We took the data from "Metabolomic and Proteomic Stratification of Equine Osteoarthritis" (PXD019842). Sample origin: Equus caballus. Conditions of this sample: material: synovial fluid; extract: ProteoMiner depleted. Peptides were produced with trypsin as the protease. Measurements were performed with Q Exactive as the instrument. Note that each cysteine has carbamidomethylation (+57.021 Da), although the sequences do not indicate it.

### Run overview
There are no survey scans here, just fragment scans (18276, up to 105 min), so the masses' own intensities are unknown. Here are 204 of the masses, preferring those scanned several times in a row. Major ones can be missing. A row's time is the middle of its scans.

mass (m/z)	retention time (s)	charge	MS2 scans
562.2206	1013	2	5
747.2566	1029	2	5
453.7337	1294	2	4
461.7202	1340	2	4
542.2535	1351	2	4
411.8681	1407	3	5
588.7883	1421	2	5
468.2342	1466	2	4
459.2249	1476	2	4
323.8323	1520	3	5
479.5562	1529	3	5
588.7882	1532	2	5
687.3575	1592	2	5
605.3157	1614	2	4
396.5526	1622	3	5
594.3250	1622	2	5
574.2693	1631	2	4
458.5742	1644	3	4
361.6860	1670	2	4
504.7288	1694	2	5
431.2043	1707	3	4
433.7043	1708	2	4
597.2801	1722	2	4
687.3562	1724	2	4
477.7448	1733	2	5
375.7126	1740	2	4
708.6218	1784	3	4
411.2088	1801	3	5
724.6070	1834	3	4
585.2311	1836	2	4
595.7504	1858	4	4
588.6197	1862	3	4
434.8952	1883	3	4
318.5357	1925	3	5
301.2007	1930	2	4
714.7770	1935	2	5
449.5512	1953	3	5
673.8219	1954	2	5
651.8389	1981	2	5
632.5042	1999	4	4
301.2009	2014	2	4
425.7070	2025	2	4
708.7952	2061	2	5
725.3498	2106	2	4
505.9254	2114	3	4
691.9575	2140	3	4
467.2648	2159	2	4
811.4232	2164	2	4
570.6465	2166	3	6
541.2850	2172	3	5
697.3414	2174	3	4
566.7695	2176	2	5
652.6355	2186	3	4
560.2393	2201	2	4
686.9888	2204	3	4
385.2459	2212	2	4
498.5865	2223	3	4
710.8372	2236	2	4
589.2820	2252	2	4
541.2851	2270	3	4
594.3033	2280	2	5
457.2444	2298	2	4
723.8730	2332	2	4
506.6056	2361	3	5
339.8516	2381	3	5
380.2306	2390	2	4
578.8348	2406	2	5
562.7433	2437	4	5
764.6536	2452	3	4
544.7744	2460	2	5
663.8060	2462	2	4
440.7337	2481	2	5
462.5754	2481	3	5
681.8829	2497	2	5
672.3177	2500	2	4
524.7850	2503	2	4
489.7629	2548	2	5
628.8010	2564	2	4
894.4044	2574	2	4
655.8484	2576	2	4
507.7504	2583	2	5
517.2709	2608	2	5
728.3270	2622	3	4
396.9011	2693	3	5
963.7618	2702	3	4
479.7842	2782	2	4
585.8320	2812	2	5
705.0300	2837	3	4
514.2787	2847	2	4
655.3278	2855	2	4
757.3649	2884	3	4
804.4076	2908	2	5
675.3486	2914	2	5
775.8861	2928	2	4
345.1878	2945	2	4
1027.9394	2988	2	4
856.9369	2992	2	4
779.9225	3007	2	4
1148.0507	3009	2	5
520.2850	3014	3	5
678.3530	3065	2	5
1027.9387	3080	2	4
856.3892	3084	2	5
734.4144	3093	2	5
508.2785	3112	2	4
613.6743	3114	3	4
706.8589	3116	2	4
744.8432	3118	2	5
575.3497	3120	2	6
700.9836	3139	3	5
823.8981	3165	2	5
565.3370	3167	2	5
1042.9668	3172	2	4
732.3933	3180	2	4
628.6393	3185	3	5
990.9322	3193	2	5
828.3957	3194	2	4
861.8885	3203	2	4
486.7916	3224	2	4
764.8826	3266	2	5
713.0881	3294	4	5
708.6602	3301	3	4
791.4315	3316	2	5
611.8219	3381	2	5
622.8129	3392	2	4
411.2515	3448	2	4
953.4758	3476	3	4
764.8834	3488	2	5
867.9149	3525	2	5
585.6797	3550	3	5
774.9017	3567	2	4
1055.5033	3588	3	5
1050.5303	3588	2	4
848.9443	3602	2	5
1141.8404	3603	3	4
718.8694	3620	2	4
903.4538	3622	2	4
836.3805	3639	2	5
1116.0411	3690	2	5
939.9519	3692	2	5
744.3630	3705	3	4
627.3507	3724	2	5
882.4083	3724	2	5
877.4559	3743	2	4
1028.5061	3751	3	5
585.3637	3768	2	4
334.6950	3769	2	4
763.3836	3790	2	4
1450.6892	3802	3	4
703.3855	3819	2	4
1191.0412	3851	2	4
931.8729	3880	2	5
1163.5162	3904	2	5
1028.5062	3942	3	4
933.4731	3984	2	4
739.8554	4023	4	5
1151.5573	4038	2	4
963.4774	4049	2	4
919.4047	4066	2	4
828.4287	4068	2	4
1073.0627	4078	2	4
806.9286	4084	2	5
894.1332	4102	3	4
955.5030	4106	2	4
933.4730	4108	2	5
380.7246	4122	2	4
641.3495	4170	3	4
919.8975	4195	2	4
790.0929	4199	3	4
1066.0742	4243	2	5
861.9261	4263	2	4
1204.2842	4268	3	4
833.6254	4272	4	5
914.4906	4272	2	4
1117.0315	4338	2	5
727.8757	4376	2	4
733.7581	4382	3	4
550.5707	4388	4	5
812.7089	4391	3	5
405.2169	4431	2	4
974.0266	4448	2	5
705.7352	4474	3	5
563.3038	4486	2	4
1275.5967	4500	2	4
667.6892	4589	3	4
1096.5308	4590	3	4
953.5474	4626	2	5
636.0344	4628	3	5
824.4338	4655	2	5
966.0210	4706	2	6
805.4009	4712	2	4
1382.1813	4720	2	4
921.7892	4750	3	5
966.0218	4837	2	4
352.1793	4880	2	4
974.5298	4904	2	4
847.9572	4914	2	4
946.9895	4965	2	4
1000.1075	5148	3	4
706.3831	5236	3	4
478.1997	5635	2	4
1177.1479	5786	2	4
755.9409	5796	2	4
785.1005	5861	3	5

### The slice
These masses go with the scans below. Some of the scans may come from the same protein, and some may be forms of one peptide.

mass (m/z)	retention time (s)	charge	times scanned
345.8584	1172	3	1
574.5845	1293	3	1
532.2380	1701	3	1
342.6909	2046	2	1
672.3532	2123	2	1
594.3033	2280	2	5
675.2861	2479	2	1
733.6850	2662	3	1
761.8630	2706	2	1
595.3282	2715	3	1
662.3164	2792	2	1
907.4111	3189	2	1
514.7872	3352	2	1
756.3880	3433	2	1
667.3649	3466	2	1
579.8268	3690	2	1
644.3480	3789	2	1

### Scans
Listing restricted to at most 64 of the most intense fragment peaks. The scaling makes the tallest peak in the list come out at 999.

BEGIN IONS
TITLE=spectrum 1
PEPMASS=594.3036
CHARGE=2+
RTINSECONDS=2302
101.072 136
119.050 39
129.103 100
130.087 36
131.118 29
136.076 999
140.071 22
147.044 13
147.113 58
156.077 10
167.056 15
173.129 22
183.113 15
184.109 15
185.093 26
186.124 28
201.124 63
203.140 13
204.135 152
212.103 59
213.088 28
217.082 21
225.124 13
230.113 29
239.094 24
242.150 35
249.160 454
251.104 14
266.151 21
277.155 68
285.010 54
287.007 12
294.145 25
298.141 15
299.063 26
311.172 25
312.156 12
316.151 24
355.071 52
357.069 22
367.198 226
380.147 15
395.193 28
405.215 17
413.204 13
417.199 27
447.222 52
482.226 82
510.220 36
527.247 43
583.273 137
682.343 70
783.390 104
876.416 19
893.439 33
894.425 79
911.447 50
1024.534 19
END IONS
Plausible peptides:
- YLQTVTDYGK: near certain
Explained peaks: 101.072: imm Q, 129.103: y1-H2O, 130.087: y1-NH3, 136.076: imm Y, 147.113: y1, 173.129: int. TV-CO, 183.113: int. TV-H2O, 186.124: y2-H2O, 201.124: int. TV, 204.135: y2, 212.103: int. QT-H2O, 217.082: int. TD, 230.113: int. QT, 242.150: int. LQ, 249.160: a2, 277.155: b2, 298.141: int. VTD-H2O, 316.151: int. VTD, 367.198: y3, 380.147: int. TDY, 405.215: b3, 417.199: int. TVTD, 447.222: y8-H2O++, 482.226: y4, 583.273: y5, 682.343: y6, 783.390: y7, 893.439: y8-H2O, 894.425: y8-NH3, 911.447: y8, 1024.534: y9

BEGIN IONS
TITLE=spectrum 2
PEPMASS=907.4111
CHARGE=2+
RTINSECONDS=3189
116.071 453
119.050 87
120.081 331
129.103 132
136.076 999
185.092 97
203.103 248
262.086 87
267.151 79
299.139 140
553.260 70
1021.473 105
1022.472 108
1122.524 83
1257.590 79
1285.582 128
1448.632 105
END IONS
Plausible peptides:
- FFTREPQDTYYYSP: very likely
Explained peaks: 116.071: y1, 120.081: imm F, 136.076: imm Y, 185.092: y2-H2O, 203.103: y2, 267.151: a2, 553.260: b9-NH3++, 1021.473: b8, 1022.472: b8 M+1, 1122.524: b9, 1257.590: a10, 1285.582: b10, 1448.632: b11

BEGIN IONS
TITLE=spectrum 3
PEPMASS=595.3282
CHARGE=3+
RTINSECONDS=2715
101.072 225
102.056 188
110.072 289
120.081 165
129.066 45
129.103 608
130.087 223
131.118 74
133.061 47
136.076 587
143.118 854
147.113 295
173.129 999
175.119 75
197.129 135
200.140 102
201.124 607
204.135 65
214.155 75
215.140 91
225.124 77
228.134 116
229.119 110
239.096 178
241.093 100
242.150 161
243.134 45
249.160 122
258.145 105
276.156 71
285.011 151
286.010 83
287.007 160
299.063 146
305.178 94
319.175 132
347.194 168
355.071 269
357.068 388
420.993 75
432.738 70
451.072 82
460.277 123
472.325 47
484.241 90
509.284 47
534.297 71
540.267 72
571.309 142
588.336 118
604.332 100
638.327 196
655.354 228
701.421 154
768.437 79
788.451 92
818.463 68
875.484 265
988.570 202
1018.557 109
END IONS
Plausible peptides:
- QLRQELNNSLQLAEK: near certain
Explained peaks: 101.072: a1, 102.056: imm E, 129.103: y1-H2O, 130.087: y1-NH3, 147.113: y1, 214.155: a2, 225.124: b2-NH3, 242.150: b2, 258.145: y2-H2O, 276.156: y2, 319.175: b5-H2O++, 347.194: y3, 432.738: b7-H2O++, 460.277: y4, 509.284: b4-NH3, 571.309: y5-NH3, 588.336: y5, 638.327: b5-NH3, 655.354: b5, 701.421: y6, 768.437: b6, 788.451: y7

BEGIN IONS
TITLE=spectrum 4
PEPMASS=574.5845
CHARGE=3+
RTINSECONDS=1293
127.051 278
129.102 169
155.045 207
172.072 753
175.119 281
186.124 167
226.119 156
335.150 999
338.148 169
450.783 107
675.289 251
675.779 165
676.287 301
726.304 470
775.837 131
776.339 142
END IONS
Plausible peptides:
- GNVTCERETPGADCR: near certain
Explained peaks: 155.045: b2-NH3, 172.072: b2, 175.119: y1, 226.119: int. PGA, 335.150: y2, 338.148: y6++, 675.289: y6, 675.779: y11++, 726.304: y12++, 775.837: y13++, 776.339: y7

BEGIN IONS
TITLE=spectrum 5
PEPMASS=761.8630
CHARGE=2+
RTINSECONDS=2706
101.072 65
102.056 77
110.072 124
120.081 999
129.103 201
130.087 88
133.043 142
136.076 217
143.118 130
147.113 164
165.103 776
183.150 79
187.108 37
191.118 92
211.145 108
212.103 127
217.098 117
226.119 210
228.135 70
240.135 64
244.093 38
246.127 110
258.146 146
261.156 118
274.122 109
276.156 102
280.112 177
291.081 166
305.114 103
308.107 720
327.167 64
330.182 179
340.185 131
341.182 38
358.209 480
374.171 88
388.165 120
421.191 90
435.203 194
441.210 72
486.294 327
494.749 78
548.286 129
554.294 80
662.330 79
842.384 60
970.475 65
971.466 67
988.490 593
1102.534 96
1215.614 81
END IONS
Plausible peptides:
- FCLNPQTNLCQK: near certain
Explained peaks: 101.072: imm Q, 120.081: imm F, 129.103: y1-H2O, 130.087: y1-NH3, 133.043: imm C(cam), 147.113: y1, 212.103: int. NP, 226.119: int. PQ, 228.135: int. LN, 246.127: int. CL-CO, 258.146: y2-NH3, 274.122: int. CL, 280.112: a2, 308.107: b2, 327.167: int. PQT, 388.165: int. CLN, 421.191: b3, 435.203: y3, 441.210: int. NPQT, 494.749: y8++, 548.286: y4, 554.294: int. PQTNL, 662.330: y5, 970.475: y8-H2O, 971.466: y8-NH3, 988.490: y8, 1102.534: y9, 1215.614: y10

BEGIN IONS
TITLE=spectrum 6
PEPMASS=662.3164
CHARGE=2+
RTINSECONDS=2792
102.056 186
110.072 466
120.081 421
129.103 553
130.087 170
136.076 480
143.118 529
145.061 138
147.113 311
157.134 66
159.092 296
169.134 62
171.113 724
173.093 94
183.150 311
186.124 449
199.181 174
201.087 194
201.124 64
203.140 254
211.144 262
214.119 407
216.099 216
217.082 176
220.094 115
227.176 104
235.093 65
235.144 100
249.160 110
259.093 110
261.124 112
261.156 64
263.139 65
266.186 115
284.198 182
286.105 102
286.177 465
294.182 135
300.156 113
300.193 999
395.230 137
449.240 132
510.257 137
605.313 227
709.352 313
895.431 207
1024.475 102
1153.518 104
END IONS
Plausible peptides:
- VAEEWAQDTFK: near certain
Explained peaks: 102.056: imm E, 120.081: imm F, 129.103: y1-H2O, 130.087: y1-NH3, 143.118: a2, 147.113: y1, 159.092: imm W, 171.113: b2, 294.182: y2, 300.156: b3, 395.230: y3, 510.257: y4, 709.352: y6, 895.431: y7, 1024.475: y8, 1153.518: y9

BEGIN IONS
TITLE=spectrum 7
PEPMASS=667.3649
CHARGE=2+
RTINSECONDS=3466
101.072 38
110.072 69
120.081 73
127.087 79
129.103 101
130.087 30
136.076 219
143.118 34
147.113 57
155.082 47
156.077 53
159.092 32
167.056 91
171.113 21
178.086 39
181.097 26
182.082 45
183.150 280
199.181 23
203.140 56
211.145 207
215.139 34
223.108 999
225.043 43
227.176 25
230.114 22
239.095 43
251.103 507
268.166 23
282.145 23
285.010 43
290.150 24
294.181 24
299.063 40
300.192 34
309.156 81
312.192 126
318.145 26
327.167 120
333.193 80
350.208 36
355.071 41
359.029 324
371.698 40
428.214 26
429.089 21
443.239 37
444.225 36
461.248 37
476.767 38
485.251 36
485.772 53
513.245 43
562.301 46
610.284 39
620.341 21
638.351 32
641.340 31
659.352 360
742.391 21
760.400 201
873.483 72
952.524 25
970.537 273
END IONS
Plausible peptides:
- SYLPLTPTQWK: near certain
Explained peaks: 101.072: imm Q, 129.103: y1-H2O, 130.087: y1-NH3, 136.076: imm Y, 147.113: y1, 159.092: imm W, 183.150: int. LP-CO, 211.145: int. LP, 215.139: int. LT, 223.108: a2, 230.114: int. TQ, 251.103: b2, 294.181: int. PLT-H2O, 309.156: int. PTQ-H2O, 312.192: int. PLT, 327.167: int. PTQ, 333.193: y2, 371.698: y6-H2O++, 428.214: int. TPTQ, 443.239: y3-H2O, 444.225: y3-NH3, 476.767: y8-H2O++, 485.772: y8++, 513.245: int. PTQW, 562.301: y4, 638.351: int. PLTPTQ, 641.340: y5-H2O, 659.352: y5, 742.391: y6-H2O, 760.400: y6, 952.524: y8-H2O, 970.537: y8

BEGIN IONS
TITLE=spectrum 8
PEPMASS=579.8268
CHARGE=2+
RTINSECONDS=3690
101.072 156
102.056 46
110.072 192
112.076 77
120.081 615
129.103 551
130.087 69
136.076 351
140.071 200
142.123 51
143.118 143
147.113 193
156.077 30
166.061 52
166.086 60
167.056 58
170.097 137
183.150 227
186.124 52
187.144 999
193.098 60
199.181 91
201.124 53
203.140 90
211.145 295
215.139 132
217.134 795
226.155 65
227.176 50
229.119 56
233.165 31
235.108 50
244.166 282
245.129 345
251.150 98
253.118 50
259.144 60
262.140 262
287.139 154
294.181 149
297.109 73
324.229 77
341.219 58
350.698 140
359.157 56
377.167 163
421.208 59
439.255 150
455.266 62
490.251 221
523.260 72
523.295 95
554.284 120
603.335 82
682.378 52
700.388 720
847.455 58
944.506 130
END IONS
Plausible peptides:
- TLPFPIIDDK: near certain
Explained peaks: 120.081: imm F, 129.103: y1-H2O, 130.087: y1-NH3, 147.113: y1, 183.150: int. LP-CO, 187.144: a2, 199.181: int. II-CO, 201.124: int. ID-CO, 211.145: int. LP, 215.139: b2, 217.134: int. PF-CO, 227.176: int. II, 229.119: int. ID, 245.129: int. PF, 262.140: y2, 294.181: b3-H2O, 324.229: int. PII, 350.698: y6++, 359.157: y3-H2O, 377.167: y3, 439.255: int. PIID, 455.266: int. LPFP, 490.251: y4, 554.284: int. PIIDD, 603.335: y5, 682.378: y6-H2O, 700.388: y6, 847.455: y7, 944.506: y8

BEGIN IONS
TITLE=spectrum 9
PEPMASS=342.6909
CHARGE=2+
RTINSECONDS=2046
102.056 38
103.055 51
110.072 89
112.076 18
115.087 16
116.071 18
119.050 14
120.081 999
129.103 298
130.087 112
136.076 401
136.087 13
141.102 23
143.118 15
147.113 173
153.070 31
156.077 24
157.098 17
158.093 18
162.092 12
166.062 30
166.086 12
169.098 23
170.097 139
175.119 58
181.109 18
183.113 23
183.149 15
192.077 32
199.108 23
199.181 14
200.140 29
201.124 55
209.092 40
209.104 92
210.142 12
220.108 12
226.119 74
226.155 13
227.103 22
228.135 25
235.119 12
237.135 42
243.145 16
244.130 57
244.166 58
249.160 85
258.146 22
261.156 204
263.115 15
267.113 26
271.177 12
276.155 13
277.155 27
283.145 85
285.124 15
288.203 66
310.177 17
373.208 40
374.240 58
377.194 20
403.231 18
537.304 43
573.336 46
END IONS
Plausible peptides: unknown

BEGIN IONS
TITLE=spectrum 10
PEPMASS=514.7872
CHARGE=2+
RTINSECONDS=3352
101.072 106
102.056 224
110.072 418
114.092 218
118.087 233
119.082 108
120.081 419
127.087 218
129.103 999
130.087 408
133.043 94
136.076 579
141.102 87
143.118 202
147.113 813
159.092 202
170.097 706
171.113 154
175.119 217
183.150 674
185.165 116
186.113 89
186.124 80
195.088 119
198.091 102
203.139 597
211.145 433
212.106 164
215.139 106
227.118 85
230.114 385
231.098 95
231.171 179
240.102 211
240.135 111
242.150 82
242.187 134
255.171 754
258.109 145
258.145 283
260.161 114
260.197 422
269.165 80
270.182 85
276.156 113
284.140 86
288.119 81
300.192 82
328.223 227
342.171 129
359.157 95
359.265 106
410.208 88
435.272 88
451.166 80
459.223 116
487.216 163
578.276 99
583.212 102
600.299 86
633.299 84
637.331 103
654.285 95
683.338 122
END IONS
Plausible peptides:
- TQEQLTPLV: very likely
Explained peaks: 101.072: imm Q, 102.056: imm E, 118.087: y1, 212.106: b2-H2O, 230.114: b2, 231.171: y2, 328.223: y3, 359.157: b3, 459.223: a4, 487.216: b4, 600.299: b5, 683.338: b6-H2O

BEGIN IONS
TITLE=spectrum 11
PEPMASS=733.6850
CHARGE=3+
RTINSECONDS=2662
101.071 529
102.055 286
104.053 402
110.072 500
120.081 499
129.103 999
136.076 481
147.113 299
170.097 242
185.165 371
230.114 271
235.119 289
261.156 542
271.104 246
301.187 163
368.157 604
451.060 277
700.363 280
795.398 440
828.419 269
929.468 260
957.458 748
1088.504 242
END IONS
Plausible peptides:
- VSDRELQEMSTQGSNYINK: very likely
Explained peaks: 101.071: imm Q, 102.055: imm E, 104.053: imm M, 129.103: y1-H2O, 136.076: imm Y, 147.113: y1, 230.114: int. TQ, 261.156: y2, 700.363: b6, 795.398: y7, 828.419: b7, 929.468: a8, 957.458: b8, 1088.504: b9

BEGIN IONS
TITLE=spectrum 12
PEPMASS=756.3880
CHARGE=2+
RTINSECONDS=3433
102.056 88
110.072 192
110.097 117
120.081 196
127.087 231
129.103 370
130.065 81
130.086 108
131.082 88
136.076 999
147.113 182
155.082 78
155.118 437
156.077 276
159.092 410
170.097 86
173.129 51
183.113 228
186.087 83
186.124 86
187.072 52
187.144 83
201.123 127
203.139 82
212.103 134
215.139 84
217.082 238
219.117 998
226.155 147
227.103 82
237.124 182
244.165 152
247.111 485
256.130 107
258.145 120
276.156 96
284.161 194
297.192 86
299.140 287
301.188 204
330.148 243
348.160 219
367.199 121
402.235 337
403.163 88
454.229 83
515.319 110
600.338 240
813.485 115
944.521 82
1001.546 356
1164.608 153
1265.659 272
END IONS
Plausible peptides:
- M(+15.99)VTYGMANLLTGPK: near certain
Explained peaks: 127.087: int. GP-CO, 129.103: y1-H2O, 130.086: y1-NH3, 136.076: imm Y, 147.113: y1, 155.082: int. GP, 173.129: int. VT-CO, 183.113: b2-CH4SO, 186.087: int. AN, 187.144: int. LT-CO, 201.123: int. VT, 215.139: int. LT, 219.117: a2, 226.155: y2-H2O, 244.165: y2, 247.111: b2, 256.130: int. TGP, 284.161: y3-NH3, 301.188: y3, 330.148: b3-H2O, 348.160: b3, 402.235: y4, 515.319: y5, 813.485: y8, 944.521: y9, 1001.546: y10, 1164.608: y11, 1265.659: y12

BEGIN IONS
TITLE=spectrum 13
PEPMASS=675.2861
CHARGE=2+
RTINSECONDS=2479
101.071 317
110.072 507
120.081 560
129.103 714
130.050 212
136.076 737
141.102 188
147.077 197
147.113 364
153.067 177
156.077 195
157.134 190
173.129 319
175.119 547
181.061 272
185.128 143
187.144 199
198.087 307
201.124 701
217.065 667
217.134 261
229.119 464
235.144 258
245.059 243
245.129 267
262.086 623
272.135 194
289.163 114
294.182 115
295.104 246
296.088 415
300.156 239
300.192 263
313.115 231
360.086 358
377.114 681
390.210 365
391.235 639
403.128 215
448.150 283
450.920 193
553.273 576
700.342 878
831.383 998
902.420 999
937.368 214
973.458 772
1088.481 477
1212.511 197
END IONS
Plausible peptides:
- M(+15.99)NDAAMFYTNR: near certain
Explained peaks: 120.081: imm F, 136.076: imm Y, 175.119: y1, 198.087: b2-CH4SO, 245.059: b2-NH3, 262.086: b2, 272.135: y2-NH3, 289.163: y2, 313.115: b3-CH4SO, 360.086: b3-NH3, 377.114: b3, 390.210: y3, 448.150: b4, 553.273: y4, 700.342: y5, 831.383: y6, 902.420: y7, 973.458: y8, 1088.481: y9

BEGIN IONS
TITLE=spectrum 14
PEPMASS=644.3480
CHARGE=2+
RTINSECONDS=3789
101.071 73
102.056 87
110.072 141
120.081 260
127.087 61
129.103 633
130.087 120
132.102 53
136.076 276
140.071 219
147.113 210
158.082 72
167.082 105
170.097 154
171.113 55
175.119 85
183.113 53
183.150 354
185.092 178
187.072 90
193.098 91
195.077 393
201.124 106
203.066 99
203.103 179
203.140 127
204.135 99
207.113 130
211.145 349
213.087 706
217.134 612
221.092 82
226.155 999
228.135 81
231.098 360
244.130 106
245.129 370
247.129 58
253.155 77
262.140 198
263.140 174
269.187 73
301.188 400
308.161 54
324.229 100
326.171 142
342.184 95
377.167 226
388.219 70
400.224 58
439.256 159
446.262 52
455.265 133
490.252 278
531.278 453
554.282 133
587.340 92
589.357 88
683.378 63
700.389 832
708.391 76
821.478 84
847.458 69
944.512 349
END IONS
Compared with scan 8, this peptide measures about 129.04 Da heavier. The peaks in common include scan 8's y1, y2, y3, y4, y6, y7 and y8.
Plausible peptides:
- ETLPFPIIDDK: near certain
Explained peaks: 102.056: a1, 120.081: imm F, 129.103: y1-H2O, 130.087: y1-NH3, 147.113: y1, 203.103: a2, 213.087: b2-H2O, 231.098: b2, 244.130: y2-H2O, 262.140: y2, 324.229: int. PII, 326.171: b3-H2O, 342.184: y6-NH3++, 377.167: y3, 439.256: int. PIID, 455.265: int. LPFP, 490.252: y4, 554.282: int. PIIDD, 683.378: int. PFPIID, 700.389: y6, 847.458: y7, 944.512: y8

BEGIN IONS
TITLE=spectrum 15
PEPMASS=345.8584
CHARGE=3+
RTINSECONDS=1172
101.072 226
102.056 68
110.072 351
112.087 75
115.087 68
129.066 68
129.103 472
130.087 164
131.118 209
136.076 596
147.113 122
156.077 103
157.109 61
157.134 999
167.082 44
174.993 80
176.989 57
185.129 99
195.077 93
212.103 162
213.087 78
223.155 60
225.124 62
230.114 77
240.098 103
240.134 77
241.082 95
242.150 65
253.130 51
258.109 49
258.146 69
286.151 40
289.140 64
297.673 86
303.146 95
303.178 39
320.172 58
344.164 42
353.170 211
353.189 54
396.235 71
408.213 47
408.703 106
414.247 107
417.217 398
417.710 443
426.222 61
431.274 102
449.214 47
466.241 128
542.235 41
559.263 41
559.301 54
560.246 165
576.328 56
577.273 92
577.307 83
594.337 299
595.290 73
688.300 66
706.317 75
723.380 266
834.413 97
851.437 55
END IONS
Plausible peptides:
- ALQEYRQK: near certain
Explained peaks: 101.072: imm Q, 102.056: imm E, 112.087: imm R-NH3, 129.103: y1-H2O, 130.087: y1-NH3, 136.076: imm Y, 147.113: y1, 157.134: a2, 185.129: b2, 230.114: int. QE-CO, 240.098: int. QE-H2O, 242.150: int. LQ, 258.109: int. QE, 258.146: y2-NH3, 297.673: y4++, 320.172: int. YR, 353.189: y5-H2O++, 414.247: y3-NH3, 417.217: y6-H2O++, 417.710: y6-NH3++, 426.222: y6++, 431.274: y3, 449.214: int. EYR, 576.328: y4-H2O, 577.273: int. QEYR, 577.307: y4-NH3, 594.337: y4, 723.380: y5, 834.413: y6-NH3, 851.437: y6

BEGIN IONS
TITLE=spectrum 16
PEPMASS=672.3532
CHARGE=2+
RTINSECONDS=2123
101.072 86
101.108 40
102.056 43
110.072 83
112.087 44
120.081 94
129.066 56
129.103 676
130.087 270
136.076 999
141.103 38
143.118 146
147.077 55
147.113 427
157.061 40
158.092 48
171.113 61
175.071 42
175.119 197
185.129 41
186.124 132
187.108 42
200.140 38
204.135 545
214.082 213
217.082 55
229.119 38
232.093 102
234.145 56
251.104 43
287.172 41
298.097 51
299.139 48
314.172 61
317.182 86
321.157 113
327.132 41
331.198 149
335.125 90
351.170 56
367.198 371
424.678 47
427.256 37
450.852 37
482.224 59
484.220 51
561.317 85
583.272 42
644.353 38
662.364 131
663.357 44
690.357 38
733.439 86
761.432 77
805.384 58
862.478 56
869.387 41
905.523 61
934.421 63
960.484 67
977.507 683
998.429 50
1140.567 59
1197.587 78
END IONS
Relative to scan 1, the neutral mass is about 156.10 Da heavier. Shared peaks include scan 1's y1, y2, y3, y4 and y5. Shifted by that mass: that scan's b3 to 561.317 (b4 here).
Plausible peptides:
- RYLQTVTDYGK: near certain
Explained peaks: 101.072: imm Q, 101.108: imm K, 112.087: imm R-NH3, 129.103: y1-H2O, 130.087: y1-NH3, 136.076: imm Y, 147.113: y1, 186.124: y2-H2O, 187.108: y2-NH3, 204.135: y2, 217.082: int. TD, 367.198: y3, 482.224: y4, 561.317: b4, 583.272: y5, 644.353: b5-H2O, 662.364: b5, 733.439: a6, 761.432: b6, 862.478: b7, 960.484: b8-NH3, 977.507: b8, 1140.567: b9, 1197.587: b10

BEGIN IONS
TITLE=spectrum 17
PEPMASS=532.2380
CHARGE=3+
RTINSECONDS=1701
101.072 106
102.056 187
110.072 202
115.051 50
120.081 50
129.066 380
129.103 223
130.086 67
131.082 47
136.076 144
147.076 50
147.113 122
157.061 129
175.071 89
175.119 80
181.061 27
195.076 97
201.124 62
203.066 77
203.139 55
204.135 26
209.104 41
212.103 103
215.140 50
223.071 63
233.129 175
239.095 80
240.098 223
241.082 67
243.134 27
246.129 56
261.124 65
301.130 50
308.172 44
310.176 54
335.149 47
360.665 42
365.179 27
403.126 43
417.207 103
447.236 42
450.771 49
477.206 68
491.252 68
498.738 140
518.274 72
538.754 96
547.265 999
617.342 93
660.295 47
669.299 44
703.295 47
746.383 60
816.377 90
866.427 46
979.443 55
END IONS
Plausible peptides:
- EQEDPYLNDRCR: near certain
Explained peaks: 101.072: imm Q, 102.056: a1, 136.076: imm Y, 175.119: y1, 233.129: int. PY-CO, 240.098: b2-H2O, 241.082: b2-NH3, 246.129: y3++, 261.124: int. PY, 335.149: y2, 360.665: y5++, 417.207: y6++, 491.252: y3, 498.738: y7++, 538.754: y8-NH3++, 547.265: y8++, 660.295: y10-H2O++, 669.299: y10++, 703.295: y5-NH3, 816.377: y6-NH3, 979.443: y7-NH3

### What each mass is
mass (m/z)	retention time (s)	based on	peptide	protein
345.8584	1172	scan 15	ALQEYRQK	CLU
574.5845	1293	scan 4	GNVTCERETPGADCR	FSCN1
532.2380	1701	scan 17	EQEDPYLNDRCR	FBLN1
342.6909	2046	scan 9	no label	-
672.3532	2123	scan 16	RYLQTVTDYGK	APOA2
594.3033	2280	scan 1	YLQTVTDYGK	APOA2
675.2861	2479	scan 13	M(+15.99)NDAAMFYTNR	Adenylyl cyclase-associated protein (A0A9L0R5P4)
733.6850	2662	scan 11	VSDRELQEMSTQGSNYINK	CLU
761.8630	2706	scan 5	FCLNPQTNLCQK	ADH5
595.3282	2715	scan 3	QLRQELNNSLQLAEK	CLU
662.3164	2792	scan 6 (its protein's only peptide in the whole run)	VAEEWAQDTFK	ASL (rests on one peptide)
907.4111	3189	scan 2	FFTREPQDTYYYSP	CLU
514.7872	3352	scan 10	TQEQLTPLV	APOA2
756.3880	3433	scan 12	M(+15.99)VTYGMANLLTGPK	VAT1
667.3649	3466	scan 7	SYLPLTPTQWK	IGL
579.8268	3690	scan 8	TLPFPIIDDK	PRDX6
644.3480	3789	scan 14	ETLPFPIIDDK	PRDX6

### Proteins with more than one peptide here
- Scans 1, 10 and 16: 3 peptides of Apolipoprotein A-II (APOA2, P83704). These scans cover residues 13-23 and 45-53 of its 76 residues.
- Scans 2, 3, 11 and 15: 4 peptides of Clusterin (CLU, Q29482). These scans cover residues 25-43, 194-207, 322-336 and 438-445 of its 449 residues.
- Scans 8 and 14: 2 peptides of Peroxiredoxin-6 (PRDX6, F7AXI9). These scans cover residues 105-115 of its 233 residues.